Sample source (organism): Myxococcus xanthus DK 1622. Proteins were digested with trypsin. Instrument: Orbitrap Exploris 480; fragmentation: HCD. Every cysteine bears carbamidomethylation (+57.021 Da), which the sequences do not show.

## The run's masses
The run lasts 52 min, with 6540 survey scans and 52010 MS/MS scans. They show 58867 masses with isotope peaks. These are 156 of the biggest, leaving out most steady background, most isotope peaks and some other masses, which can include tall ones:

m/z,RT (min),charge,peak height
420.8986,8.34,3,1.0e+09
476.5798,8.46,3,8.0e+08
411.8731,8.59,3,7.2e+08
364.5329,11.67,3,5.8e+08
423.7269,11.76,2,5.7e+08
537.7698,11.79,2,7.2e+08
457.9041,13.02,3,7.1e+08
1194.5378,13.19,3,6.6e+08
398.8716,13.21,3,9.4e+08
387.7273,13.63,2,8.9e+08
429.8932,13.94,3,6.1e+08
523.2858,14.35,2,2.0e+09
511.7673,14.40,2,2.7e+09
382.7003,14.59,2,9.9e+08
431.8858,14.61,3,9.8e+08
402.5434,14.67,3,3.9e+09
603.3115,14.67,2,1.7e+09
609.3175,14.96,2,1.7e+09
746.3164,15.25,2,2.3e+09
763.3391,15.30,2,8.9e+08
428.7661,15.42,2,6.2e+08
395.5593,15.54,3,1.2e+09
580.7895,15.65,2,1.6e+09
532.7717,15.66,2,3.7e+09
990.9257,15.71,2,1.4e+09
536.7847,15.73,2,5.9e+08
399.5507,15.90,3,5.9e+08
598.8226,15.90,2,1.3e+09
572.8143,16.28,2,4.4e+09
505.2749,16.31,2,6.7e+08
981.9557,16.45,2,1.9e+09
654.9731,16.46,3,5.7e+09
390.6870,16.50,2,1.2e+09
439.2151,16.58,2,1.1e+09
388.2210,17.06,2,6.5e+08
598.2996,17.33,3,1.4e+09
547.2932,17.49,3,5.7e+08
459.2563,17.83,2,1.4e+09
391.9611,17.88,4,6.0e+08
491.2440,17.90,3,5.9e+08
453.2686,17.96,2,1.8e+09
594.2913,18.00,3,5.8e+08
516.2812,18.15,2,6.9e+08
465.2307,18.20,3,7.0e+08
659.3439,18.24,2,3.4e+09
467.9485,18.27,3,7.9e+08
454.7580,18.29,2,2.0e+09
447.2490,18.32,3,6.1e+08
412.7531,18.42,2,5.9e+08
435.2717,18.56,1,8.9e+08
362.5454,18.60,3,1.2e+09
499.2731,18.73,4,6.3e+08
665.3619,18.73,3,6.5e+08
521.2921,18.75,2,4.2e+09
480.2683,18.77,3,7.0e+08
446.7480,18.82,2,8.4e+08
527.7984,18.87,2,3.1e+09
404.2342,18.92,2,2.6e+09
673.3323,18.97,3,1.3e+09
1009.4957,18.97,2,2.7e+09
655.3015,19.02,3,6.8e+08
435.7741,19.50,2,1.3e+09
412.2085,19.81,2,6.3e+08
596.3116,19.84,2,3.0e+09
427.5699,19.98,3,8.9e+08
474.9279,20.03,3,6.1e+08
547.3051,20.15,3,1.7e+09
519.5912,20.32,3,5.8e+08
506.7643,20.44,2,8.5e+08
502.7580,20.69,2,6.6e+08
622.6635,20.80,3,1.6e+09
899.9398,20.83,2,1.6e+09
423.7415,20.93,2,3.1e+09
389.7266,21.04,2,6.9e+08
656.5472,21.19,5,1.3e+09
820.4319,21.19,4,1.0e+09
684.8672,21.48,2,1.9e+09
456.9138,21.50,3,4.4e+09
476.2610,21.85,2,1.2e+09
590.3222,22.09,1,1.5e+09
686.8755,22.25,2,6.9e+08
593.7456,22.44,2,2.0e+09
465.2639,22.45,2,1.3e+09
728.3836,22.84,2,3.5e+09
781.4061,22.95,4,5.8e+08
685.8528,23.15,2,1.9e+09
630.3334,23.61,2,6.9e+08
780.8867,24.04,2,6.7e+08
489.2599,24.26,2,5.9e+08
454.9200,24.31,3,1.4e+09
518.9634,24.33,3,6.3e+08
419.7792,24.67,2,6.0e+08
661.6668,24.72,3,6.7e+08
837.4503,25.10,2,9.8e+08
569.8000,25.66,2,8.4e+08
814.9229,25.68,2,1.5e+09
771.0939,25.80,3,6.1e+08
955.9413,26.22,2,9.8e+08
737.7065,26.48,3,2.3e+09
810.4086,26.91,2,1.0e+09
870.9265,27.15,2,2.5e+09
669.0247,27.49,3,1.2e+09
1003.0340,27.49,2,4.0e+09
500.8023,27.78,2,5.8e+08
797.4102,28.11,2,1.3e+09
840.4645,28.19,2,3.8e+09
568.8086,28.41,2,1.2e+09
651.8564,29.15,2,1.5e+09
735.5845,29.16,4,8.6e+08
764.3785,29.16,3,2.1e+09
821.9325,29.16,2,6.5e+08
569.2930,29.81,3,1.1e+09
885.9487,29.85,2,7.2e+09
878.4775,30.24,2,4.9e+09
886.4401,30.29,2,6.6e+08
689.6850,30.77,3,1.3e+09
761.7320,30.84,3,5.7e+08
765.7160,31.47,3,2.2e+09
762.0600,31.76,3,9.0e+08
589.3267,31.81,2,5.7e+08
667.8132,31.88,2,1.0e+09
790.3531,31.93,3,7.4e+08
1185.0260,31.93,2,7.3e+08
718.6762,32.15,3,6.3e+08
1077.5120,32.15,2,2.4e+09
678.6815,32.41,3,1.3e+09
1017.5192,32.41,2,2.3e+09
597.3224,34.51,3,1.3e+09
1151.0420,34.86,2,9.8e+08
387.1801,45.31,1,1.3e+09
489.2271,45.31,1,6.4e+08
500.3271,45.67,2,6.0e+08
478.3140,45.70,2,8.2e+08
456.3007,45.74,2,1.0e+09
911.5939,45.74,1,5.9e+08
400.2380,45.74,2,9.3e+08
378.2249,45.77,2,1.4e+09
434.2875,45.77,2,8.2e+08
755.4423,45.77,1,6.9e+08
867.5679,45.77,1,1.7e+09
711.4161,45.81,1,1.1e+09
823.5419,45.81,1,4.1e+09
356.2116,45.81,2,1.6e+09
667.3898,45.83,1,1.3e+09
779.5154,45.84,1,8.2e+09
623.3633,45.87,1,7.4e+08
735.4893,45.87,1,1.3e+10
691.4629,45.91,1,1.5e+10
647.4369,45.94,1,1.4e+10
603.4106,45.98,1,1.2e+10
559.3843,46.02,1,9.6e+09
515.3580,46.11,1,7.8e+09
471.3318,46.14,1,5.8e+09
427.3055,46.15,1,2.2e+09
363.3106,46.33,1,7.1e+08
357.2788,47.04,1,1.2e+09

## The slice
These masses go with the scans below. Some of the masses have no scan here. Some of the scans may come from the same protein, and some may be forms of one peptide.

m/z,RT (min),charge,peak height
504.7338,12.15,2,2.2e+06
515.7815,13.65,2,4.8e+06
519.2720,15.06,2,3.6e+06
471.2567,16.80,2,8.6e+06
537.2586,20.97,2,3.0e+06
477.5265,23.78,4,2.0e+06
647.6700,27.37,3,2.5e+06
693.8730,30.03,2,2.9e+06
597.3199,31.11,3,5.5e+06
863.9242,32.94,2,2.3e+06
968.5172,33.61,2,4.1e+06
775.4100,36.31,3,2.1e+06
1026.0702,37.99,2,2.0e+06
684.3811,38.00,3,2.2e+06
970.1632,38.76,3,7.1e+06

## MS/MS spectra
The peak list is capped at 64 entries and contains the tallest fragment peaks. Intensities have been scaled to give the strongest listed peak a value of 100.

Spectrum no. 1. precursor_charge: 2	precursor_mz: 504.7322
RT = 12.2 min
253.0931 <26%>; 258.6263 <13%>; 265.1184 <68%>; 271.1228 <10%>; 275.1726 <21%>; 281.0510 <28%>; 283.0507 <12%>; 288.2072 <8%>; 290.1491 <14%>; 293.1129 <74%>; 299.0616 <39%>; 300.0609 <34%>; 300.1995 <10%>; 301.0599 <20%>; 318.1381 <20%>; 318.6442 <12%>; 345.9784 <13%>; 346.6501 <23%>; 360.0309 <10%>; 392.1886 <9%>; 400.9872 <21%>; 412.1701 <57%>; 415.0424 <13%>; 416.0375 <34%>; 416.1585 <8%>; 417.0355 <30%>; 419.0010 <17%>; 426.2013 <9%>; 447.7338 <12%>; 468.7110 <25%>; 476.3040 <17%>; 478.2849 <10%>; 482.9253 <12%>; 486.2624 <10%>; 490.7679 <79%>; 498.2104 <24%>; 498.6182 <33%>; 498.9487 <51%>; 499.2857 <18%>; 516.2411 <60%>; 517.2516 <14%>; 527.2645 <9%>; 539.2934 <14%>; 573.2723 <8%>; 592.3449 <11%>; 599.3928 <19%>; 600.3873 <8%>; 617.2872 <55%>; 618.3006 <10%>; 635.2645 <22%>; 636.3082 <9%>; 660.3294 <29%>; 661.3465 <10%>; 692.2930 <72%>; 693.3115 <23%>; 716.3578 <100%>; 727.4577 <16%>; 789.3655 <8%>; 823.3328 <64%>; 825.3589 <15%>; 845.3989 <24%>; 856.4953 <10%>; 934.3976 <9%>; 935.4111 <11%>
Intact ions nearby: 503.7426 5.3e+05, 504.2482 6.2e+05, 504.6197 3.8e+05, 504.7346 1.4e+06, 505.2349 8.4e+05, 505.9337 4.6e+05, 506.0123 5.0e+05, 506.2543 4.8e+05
Assigned peaks: 290.1491 = y2 | 516.2411 = y4 | 258.6263 = y4++ | 617.2872 = y5 | 716.3578 = y6 | 845.3989 = y7 | 293.1129 = b2 | 265.1184 = a2
Sequence: YEVTPEDR, 90%

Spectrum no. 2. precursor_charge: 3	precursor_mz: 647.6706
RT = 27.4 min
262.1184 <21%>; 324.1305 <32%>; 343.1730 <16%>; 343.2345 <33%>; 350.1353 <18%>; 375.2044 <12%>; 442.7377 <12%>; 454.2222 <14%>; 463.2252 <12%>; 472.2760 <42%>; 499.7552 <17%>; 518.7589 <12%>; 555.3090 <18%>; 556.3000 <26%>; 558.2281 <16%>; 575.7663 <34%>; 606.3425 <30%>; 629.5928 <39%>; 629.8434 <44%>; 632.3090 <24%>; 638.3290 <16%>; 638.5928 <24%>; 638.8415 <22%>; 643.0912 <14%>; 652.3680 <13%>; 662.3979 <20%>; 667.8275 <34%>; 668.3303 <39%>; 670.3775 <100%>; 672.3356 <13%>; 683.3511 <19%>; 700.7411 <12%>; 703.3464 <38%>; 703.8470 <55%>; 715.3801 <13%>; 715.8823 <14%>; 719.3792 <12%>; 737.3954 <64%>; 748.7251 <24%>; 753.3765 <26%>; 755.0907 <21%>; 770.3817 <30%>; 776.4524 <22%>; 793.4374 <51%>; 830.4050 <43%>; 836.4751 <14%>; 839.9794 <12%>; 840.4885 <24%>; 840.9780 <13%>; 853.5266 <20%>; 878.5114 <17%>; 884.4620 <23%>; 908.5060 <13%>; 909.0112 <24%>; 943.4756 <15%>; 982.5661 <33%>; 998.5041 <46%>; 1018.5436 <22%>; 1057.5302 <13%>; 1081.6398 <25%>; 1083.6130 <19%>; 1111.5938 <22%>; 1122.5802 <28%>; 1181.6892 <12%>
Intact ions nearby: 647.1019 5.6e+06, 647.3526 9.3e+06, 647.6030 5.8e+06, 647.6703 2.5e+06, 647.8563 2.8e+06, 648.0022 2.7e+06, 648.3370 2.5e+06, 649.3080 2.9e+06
Assigned peaks: 472.2760 = y4 | 670.3775 = y6 | 830.4050 = y7 | 1057.5302 = y9 | 343.1730 = b3 | 638.3290 = b6 | 737.3954 = b7 | 884.4620 = b8 | 442.7377 = b8++ | 998.5041 = b9 | 499.7552 = b9++ | 1111.5938 = b10 | 556.3000 = b10++ | 555.3090 = y5-H2O | 652.3680 = y6-H2O | 719.3792 = b7-H2O | 375.2044 = int(FNL)
Sequence: DARPPTVFNLCPTPEVK, 99%
Probably co-isolated: AHDYALVHQDIAAVVEASRPVPVK (4+), giving 324.1305 = b3 | 343.2345 = y3 | 558.2281 = b5 | 770.3817 = b7 | 853.5266 = y8 | 982.5661 = y9 | 1081.6398 = y10

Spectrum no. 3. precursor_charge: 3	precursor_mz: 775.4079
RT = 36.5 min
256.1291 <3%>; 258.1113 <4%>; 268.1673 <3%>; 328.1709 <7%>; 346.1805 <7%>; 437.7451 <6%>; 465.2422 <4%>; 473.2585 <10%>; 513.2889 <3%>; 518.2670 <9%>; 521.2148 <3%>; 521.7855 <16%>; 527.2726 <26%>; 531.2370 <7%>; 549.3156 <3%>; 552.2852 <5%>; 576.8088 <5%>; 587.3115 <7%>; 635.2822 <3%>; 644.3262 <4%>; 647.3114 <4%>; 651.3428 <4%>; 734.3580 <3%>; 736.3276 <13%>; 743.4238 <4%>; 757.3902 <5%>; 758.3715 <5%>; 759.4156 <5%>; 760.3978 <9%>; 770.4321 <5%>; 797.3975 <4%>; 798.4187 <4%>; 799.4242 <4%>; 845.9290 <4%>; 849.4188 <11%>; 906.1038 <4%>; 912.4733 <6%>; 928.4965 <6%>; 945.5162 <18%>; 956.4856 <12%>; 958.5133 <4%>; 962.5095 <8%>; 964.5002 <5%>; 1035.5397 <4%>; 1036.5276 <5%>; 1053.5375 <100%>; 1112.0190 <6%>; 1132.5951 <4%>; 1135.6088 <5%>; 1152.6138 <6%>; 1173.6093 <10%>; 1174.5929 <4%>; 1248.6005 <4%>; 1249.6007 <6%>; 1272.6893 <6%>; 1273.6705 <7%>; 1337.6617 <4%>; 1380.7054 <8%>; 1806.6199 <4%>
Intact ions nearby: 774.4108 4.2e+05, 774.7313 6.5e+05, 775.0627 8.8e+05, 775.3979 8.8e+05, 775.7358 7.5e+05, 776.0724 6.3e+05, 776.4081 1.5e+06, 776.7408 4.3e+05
Assigned peaks: 552.2852 = y4 | 651.3428 = y5 | 798.4187 = y6 | 956.4856 = y8 | 1053.5375 = y9 | 527.2726 = y9++ | 1152.6138 = y10 | 576.8088 = y10++ | 1380.7054 = y12 | 1035.5397 = y9-H2O | 1036.5276 = y9-NH3 | 518.2670 = y9-H2O++ | 964.5002 = y18-H2O++ | 759.4156 = b7-NH3 | 256.1291 = int(PGT) | 268.1673 = int(GLP) | 328.1709 = int(PMV) | 799.4242 = y6 13C
Sequence: QHLLNGLPAPMVPGTFVFTER, 90%
Probably co-isolated: VVM[Oxidation]PSTPLDAYGLLITACQEK (3+), giving 346.1805 = b3 | 635.2822 = y5 | 736.3276 = y6 | 849.4188 = y7

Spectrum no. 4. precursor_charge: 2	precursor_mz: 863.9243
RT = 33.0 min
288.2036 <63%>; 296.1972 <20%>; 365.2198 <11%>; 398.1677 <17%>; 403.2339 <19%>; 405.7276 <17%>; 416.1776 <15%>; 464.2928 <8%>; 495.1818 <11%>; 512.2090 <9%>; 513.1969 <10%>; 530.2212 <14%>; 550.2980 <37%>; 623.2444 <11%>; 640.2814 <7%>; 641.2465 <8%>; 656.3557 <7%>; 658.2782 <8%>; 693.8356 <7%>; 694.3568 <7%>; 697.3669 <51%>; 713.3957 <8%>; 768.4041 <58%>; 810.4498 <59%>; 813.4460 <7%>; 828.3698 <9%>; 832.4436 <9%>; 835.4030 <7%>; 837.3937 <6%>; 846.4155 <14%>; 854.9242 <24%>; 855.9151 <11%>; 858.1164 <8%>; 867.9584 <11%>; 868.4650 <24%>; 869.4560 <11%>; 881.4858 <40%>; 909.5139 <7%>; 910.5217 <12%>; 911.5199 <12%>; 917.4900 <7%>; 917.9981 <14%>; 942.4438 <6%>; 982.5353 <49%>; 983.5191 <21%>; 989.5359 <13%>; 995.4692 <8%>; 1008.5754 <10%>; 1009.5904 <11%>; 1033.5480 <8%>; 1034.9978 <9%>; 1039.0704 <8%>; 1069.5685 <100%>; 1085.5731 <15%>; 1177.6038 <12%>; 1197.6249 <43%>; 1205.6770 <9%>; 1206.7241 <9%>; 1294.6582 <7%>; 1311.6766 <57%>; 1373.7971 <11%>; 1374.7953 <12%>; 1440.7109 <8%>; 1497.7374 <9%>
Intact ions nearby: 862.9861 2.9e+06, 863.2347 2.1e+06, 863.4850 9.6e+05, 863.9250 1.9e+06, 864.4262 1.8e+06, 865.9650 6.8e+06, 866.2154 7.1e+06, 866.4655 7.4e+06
Assigned peaks: 288.2036 = y2 | 403.2339 = y3 | 550.2980 = y4 | 697.3669 = y5 | 768.4041 = y6 | 881.4858 = y7 | 982.5353 = y8 | 1069.5685 = y9 | 1197.6249 = y10 | 1311.6766 = y11 | 1440.7109 = y12 | 1497.7374 = y13 | 416.1776 = b5 | 530.2212 = b6 | 658.2782 = b7 | 398.1677 = b5-H2O | 512.2090 = b6-H2O | 513.1969 = b6-NH3 | 641.2465 = b7-NH3 | 854.9242 = prec-H2O++
Sequence: AGTGENQSTLAFFDLR, 99%

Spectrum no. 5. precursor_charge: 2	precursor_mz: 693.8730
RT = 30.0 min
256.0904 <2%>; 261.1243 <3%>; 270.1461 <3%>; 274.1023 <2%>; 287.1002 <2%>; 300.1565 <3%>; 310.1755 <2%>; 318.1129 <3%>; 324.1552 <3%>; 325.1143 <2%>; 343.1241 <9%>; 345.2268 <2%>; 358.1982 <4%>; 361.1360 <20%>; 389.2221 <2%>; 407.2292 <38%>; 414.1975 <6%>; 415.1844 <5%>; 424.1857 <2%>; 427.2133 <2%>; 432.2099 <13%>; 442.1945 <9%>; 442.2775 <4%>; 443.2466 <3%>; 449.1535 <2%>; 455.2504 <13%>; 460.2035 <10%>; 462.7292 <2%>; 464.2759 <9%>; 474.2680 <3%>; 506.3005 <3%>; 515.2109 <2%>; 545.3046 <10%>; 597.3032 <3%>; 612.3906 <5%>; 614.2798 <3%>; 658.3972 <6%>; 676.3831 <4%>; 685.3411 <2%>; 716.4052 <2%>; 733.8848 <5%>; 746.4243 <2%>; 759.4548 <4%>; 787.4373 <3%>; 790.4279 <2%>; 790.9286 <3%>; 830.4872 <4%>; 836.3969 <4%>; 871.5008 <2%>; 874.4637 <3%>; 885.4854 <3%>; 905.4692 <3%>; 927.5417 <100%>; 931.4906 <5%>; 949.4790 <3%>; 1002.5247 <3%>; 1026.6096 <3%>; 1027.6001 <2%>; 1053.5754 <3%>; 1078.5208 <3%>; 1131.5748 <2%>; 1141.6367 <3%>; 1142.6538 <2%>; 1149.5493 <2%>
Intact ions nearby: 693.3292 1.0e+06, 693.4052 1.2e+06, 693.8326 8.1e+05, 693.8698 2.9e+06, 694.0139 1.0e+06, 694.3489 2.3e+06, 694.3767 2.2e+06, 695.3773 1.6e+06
Assigned peaks: 442.2775 = y4 | 759.4548 = y7 | 830.4872 = y8 | 927.5417 = y9 | 464.2759 = y9++ | 1026.6096 = y10 | 1141.6367 = y11 | 361.1360 = b4 | 460.2035 = b5 | 343.1241 = b4-H2O | 442.1945 = b5-H2O | 432.2099 = a5 | 274.1023 = int(GTD)
Sequence: SGTDVPAFGLGPIR, 99%

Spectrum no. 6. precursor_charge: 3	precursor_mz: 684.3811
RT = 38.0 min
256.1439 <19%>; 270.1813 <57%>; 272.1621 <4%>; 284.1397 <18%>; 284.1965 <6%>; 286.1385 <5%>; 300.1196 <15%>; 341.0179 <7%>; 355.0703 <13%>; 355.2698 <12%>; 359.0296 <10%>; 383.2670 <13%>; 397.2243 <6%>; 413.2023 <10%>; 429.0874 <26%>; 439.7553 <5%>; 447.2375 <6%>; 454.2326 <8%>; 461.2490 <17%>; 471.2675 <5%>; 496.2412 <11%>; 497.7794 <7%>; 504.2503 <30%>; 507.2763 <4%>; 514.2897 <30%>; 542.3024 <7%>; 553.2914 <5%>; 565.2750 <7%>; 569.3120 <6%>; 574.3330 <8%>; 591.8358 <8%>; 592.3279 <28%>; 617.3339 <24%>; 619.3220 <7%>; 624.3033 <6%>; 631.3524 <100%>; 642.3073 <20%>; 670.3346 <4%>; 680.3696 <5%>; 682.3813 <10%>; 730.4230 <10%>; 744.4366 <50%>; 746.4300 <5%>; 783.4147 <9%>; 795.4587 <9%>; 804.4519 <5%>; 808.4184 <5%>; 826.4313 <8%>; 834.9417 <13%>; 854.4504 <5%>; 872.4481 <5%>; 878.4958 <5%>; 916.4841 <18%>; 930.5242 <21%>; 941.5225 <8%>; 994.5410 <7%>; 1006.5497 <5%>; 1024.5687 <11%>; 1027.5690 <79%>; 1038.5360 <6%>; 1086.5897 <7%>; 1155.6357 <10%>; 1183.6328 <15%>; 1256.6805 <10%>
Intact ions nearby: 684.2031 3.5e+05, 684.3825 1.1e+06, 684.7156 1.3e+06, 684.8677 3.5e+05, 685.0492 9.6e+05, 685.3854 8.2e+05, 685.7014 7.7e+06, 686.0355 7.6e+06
Assigned peaks: 461.2490 = y4 | 574.3330 = y5 | 631.3524 = y6 | 744.4366 = y7 | 930.5242 = y8 | 1027.5690 = y9 | 514.2897 = y9++ | 1155.6357 = y10 | 1256.6805 = y11 | 834.9417 = y15++ | 270.1813 = b3 | 383.2670 = b4 | 682.3813 = b7 | 795.4587 = b8 | 1024.5687 = b10 | 569.3120 = y10-H2O++ | 826.4313 = y15-NH3++ | 878.4958 = b9-H2O | 1006.5497 = b10-H2O | 355.2698 = a4 | 256.1439 = int(PW-CO) | 284.1397 = int(PW) | 284.1965 = int(VAL) | 300.1196 = int(PSD) | 397.2243 = int(PWL) | 413.2023 = int(LPSD) | 642.3073 = int(PSDLTQ)
Sequence: VVALPSDLTQPWLGLSQAR, 99%

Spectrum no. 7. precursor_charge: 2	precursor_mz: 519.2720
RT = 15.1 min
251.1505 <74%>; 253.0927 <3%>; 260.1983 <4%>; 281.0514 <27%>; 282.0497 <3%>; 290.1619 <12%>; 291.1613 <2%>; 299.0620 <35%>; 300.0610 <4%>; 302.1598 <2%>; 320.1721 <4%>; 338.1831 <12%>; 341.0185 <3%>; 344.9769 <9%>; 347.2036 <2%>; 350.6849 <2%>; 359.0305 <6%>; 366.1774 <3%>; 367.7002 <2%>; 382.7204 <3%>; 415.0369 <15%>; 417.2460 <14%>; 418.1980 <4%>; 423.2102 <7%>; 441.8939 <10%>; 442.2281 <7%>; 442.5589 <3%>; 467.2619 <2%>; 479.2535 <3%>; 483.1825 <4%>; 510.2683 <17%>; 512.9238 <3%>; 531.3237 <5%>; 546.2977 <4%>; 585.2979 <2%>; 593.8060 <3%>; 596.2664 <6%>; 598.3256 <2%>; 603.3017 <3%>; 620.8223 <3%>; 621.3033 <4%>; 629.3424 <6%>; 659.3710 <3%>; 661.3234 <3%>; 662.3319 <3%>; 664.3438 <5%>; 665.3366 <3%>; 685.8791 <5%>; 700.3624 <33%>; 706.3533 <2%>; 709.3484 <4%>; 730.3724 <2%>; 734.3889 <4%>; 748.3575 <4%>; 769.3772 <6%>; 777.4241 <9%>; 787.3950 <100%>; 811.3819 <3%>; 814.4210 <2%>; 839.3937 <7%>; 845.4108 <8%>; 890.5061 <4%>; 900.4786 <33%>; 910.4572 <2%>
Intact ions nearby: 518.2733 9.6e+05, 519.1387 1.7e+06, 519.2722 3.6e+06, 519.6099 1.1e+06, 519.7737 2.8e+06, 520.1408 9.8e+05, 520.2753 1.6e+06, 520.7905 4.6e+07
Assigned peaks: 417.2460 = y3 | 302.1598 = y5++ | 700.3624 = y6 | 350.6849 = y6++ | 787.3950 = y7 | 900.4786 = y8 | 251.1505 = b2 | 338.1831 = b3 | 621.3033 = b6 | 734.3889 = b7 | 585.2979 = y5-H2O | 769.3772 = y7-H2O | 442.2281 = y8-NH3++ | 320.1721 = b3-H2O | 845.4108 = b8-H2O | 423.2102 = b8-H2O++ | 510.2683 = prec-H2O++
Sequence: HLSPADLER, 99%

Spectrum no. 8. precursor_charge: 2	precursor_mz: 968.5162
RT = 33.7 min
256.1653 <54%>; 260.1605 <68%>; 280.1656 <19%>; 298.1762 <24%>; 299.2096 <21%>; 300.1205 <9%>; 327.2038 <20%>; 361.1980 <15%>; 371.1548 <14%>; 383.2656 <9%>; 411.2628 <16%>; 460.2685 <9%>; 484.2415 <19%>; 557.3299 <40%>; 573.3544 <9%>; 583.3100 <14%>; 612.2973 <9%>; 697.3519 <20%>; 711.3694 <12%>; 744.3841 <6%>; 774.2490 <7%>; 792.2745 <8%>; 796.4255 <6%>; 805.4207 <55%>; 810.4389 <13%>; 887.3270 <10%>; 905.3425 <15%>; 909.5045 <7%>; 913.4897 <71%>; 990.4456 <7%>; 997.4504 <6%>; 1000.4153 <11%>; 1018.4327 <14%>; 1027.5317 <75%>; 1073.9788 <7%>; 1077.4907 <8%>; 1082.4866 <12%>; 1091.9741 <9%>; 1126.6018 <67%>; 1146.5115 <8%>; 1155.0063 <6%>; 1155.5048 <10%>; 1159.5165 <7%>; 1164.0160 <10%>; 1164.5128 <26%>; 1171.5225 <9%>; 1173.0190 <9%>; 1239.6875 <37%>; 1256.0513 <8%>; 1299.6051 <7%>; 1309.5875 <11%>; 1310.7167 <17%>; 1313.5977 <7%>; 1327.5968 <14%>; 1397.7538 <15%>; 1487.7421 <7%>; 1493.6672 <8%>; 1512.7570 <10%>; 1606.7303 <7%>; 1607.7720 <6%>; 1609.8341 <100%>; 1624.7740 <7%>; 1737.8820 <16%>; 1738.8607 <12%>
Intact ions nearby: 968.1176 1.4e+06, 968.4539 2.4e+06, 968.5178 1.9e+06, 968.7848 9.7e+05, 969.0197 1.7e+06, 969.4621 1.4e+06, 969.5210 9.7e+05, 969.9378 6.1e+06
Assigned peaks: 361.1980 = y2 | 460.2685 = y3 | 573.3544 = y4 | 913.4897 = y7 | 1027.5317 = y8 | 1126.6018 = y9 | 1239.6875 = y10 | 1310.7167 = y11 | 1397.7538 = y12 | 1609.8341 = y14 | 805.4207 = y14++ | 1737.8820 = y16 | 256.1653 = b3 | 327.2038 = b4 | 697.3519 = b8 | 810.4389 = b9 | 909.5045 = b10 | 299.2096 = a4 | 300.1205 = int(PDS) | 371.1548 = int(APDS) | 484.2415 = int(PDSAI) | 583.3100 = int(PDSAIV)
Sequence: VVGAPDSAIVNPQDLVWR, 99%

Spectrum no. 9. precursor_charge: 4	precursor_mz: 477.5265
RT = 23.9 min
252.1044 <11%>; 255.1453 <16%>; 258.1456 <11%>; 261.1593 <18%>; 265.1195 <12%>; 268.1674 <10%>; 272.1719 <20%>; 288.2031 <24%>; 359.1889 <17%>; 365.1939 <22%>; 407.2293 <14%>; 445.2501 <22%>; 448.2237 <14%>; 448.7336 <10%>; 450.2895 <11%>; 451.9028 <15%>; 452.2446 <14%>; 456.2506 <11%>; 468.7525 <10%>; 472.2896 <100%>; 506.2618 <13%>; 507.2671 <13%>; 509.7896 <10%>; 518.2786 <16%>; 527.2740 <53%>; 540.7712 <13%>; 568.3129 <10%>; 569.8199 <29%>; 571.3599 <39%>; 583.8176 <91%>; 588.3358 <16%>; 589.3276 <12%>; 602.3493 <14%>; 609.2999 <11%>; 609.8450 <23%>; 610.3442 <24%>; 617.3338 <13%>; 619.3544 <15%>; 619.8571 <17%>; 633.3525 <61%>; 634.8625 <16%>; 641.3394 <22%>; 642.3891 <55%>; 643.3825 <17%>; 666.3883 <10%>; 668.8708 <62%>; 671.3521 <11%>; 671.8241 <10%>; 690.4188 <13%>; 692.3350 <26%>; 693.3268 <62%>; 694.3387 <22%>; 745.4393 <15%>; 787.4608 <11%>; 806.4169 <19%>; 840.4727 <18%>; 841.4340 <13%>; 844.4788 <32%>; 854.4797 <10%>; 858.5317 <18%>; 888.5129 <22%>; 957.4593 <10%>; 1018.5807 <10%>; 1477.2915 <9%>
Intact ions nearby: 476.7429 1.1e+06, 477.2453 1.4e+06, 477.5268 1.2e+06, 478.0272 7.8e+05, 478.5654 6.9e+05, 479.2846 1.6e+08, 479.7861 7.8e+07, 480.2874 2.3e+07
Assigned peaks: 272.1719 = y2 | 472.2896 = y4 | 571.3599 = y5 | 642.3891 = y6 | 456.2506 = b4 | 527.2740 = b10++ | 583.8176 = b11++ | 633.3525 = b12++ | 668.8708 = b13++ | 255.1453 = y2-NH3 | 888.5129 = y17-H2O++ | 518.2786 = b10-H2O++ | 258.1456 = int(AVS)
Sequence: LRADGARPDTLVAVSLPR, 90%

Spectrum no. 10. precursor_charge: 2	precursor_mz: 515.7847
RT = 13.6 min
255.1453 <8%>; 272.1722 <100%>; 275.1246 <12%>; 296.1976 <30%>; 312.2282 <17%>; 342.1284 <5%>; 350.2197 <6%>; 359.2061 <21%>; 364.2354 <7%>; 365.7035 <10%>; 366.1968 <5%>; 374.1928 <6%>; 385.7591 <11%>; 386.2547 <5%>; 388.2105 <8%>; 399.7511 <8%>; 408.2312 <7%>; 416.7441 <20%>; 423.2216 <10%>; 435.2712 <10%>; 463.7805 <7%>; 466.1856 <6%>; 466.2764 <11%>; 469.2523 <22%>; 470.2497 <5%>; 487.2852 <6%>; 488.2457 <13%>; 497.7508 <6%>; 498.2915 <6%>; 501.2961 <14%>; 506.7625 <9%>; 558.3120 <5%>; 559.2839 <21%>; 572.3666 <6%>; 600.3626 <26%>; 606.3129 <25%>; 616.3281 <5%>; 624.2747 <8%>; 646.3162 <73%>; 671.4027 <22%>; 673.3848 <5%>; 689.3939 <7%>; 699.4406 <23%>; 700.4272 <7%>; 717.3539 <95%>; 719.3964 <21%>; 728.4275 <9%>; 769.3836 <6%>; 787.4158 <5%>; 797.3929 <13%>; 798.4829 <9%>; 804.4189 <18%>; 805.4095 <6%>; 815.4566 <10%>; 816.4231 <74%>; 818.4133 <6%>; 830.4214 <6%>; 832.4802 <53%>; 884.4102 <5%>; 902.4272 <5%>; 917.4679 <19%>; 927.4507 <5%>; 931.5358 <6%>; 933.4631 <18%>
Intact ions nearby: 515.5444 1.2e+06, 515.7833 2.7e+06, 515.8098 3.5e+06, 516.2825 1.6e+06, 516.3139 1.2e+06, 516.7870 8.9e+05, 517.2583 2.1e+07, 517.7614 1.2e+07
Assigned peaks: 272.1722 = y2 | 359.2061 = y3 | 488.2457 = y4 | 559.2839 = y5 | 646.3162 = y6 | 717.3539 = y7 | 816.4231 = y8 | 917.4679 = y9 | 255.1453 = y2-NH3 | 296.1976 = b3-H2O
Sequence: LTVASAESPR, 90%

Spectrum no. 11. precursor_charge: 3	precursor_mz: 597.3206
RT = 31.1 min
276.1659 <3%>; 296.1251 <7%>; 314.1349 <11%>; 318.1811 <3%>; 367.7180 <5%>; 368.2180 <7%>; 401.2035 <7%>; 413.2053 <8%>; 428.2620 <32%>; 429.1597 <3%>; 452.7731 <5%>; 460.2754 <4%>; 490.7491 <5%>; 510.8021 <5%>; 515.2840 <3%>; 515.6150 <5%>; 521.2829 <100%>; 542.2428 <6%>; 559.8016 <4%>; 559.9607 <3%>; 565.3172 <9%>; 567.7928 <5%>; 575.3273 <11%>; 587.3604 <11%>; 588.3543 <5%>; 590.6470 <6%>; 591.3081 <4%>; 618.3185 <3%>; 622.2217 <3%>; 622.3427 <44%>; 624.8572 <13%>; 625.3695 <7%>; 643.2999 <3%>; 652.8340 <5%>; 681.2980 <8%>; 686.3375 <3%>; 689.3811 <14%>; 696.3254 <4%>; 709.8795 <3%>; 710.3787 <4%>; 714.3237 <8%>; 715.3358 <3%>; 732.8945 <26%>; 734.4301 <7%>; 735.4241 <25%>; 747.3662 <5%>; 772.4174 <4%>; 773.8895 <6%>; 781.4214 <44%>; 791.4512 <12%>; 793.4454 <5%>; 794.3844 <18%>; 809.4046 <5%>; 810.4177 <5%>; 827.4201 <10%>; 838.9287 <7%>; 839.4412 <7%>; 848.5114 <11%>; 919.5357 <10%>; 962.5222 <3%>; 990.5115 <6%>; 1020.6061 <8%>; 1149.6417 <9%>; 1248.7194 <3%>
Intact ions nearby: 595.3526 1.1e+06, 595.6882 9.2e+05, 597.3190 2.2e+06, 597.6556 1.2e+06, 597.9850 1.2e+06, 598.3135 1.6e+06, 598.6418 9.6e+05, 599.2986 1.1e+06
Assigned peaks: 428.2620 = y4 | 565.3172 = y5 | 622.3427 = y6 | 735.4241 = y7 | 368.2180 = y7++ | 848.5114 = y8 | 919.5357 = y9 | 460.2754 = y9++ | 1020.6061 = y10 | 510.8021 = y10++ | 1149.6417 = y11 | 575.3273 = y11++ | 1248.7194 = y12 | 624.8572 = y12++ | 689.3811 = y13++ | 732.8945 = y14++ | 781.4214 = y15++ | 521.2829 = y15+++ | 838.9287 = y16++ | 413.2053 = b4 | 542.2428 = b5 | 772.4174 = y15-H2O++ | 591.3081 = prec-H2O+++ | 296.1251 = int(PSE-H2O) | 314.1349 = int(PSE) | 401.2035 = int(VETA) | 429.1597 = int(DPSE)
Sequence: IDPSEVETALLGHPGVR, 99%

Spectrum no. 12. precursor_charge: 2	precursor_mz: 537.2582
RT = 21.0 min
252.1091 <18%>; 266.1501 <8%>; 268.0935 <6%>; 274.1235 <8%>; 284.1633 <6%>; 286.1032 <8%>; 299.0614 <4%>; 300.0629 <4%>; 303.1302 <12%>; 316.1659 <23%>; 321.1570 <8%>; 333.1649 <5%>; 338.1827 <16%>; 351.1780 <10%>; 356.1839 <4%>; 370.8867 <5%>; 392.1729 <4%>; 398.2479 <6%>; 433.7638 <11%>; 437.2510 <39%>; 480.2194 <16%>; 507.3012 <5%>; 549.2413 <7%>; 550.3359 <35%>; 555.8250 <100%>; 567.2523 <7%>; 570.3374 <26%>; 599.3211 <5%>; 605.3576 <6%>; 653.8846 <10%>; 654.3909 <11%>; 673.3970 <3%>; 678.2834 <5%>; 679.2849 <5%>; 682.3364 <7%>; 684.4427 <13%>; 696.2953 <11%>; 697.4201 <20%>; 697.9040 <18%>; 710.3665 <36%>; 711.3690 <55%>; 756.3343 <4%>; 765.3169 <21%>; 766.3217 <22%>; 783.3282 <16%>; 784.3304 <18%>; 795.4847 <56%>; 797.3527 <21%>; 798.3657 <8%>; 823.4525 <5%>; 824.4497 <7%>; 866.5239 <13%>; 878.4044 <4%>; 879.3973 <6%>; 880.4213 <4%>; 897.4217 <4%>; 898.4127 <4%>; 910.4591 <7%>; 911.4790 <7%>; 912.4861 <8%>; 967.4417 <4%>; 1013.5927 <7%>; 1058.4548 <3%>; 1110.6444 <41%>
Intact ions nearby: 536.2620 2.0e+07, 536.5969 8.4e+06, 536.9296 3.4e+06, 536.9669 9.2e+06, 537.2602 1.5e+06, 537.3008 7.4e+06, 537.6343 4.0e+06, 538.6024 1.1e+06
Assigned peaks: 682.3364 = y5 | 797.3527 = y6 | 910.4591 = y7
Sequence: YLDYCIAR, 90%

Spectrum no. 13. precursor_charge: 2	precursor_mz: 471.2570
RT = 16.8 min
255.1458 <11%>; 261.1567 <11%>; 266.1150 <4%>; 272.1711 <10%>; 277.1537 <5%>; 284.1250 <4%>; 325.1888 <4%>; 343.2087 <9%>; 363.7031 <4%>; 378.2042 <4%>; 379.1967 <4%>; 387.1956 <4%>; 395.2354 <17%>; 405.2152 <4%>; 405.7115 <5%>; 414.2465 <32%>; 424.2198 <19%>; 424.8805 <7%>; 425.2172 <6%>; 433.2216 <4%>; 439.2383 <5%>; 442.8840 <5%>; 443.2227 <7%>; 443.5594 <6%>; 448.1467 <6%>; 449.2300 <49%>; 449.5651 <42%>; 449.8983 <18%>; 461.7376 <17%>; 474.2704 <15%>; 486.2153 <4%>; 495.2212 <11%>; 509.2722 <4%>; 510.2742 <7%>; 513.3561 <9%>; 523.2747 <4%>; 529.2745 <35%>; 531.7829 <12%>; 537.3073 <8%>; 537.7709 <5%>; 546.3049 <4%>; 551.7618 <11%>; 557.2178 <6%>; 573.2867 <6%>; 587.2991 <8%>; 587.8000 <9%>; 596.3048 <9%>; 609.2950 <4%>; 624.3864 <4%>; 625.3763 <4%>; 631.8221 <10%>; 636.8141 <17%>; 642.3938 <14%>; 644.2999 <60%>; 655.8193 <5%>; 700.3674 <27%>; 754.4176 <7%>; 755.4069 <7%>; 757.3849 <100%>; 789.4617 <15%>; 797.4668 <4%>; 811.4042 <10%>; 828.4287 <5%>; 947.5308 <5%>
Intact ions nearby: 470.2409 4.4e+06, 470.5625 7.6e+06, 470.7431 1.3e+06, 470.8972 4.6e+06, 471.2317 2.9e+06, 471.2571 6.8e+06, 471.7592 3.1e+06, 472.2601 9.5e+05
Assigned peaks: 272.1711 = y2 | 343.2087 = y3 | 414.2465 = y4 | 529.2745 = y5 | 644.2999 = y6 | 757.3849 = y7 | 379.1967 = y7++ | 255.1458 = y2-NH3
Sequence: AILDDAAPR, 99%

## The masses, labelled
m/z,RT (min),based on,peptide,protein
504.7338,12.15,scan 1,YEVTPEDR,Non-ribosomal peptide synthase MxcG (Q1D693)
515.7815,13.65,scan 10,LTVASAESPR,Non-ribosomal peptide synthase MxcG (Q1D693)
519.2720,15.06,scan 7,HLSPADLER,Non-ribosomal peptide synthase MxcG (Q1D693)
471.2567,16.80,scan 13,AILDDAAPR,Non-ribosomal peptide synthase MxcG (Q1D693)
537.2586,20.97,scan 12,YLDYCIAR,Non-ribosomal peptide synthase MxcG (Q1D693)
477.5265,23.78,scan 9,LRADGARPDTLVAVSLPR,Non-ribosomal peptide synthase MxcG (Q1D693)
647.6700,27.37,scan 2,DARPPTVFNLCPTPEVK,Non-ribosomal peptide synthase MxcG (Q1D693)
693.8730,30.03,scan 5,SGTDVPAFGLGPIR,Non-ribosomal peptide synthase MxcG (Q1D693)
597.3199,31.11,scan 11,IDPSEVETALLGHPGVR,Non-ribosomal peptide synthase MxcG (Q1D693)
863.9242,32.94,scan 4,AGTGENQSTLAFFDLR,Non-ribosomal peptide synthase MxcG (Q1D693)
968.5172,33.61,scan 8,VVGAPDSAIVNPQDLVWR,Non-ribosomal peptide synthase MxcG (Q1D693)
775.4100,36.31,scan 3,QHLLNGLPAPMVPGTFVFTER,Non-ribosomal peptide synthase MxcG (Q1D693)
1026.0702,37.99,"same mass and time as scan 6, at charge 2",VVALPSDLTQPWLGLSQAR,Non-ribosomal peptide synthase MxcG (Q1D693)
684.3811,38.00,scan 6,VVALPSDLTQPWLGLSQAR,Non-ribosomal peptide synthase MxcG (Q1D693)
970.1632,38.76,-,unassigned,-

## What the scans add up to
- Scans 1, 2, 3, 4, 5, 6, 7, 8, 9, 10, 11, 12 and 13: 13 peptides of Non-ribosomal peptide synthase MxcG (MXAN_3643, Q1D693). These scans cover residues 235-243, 500-517, 549-557, 634-641, 872-888, 922-942, 1072-1081, 1144-1162, 1274-1291, 1327-1343, 1374-1403 and 1429-1436 of its 1454 residues.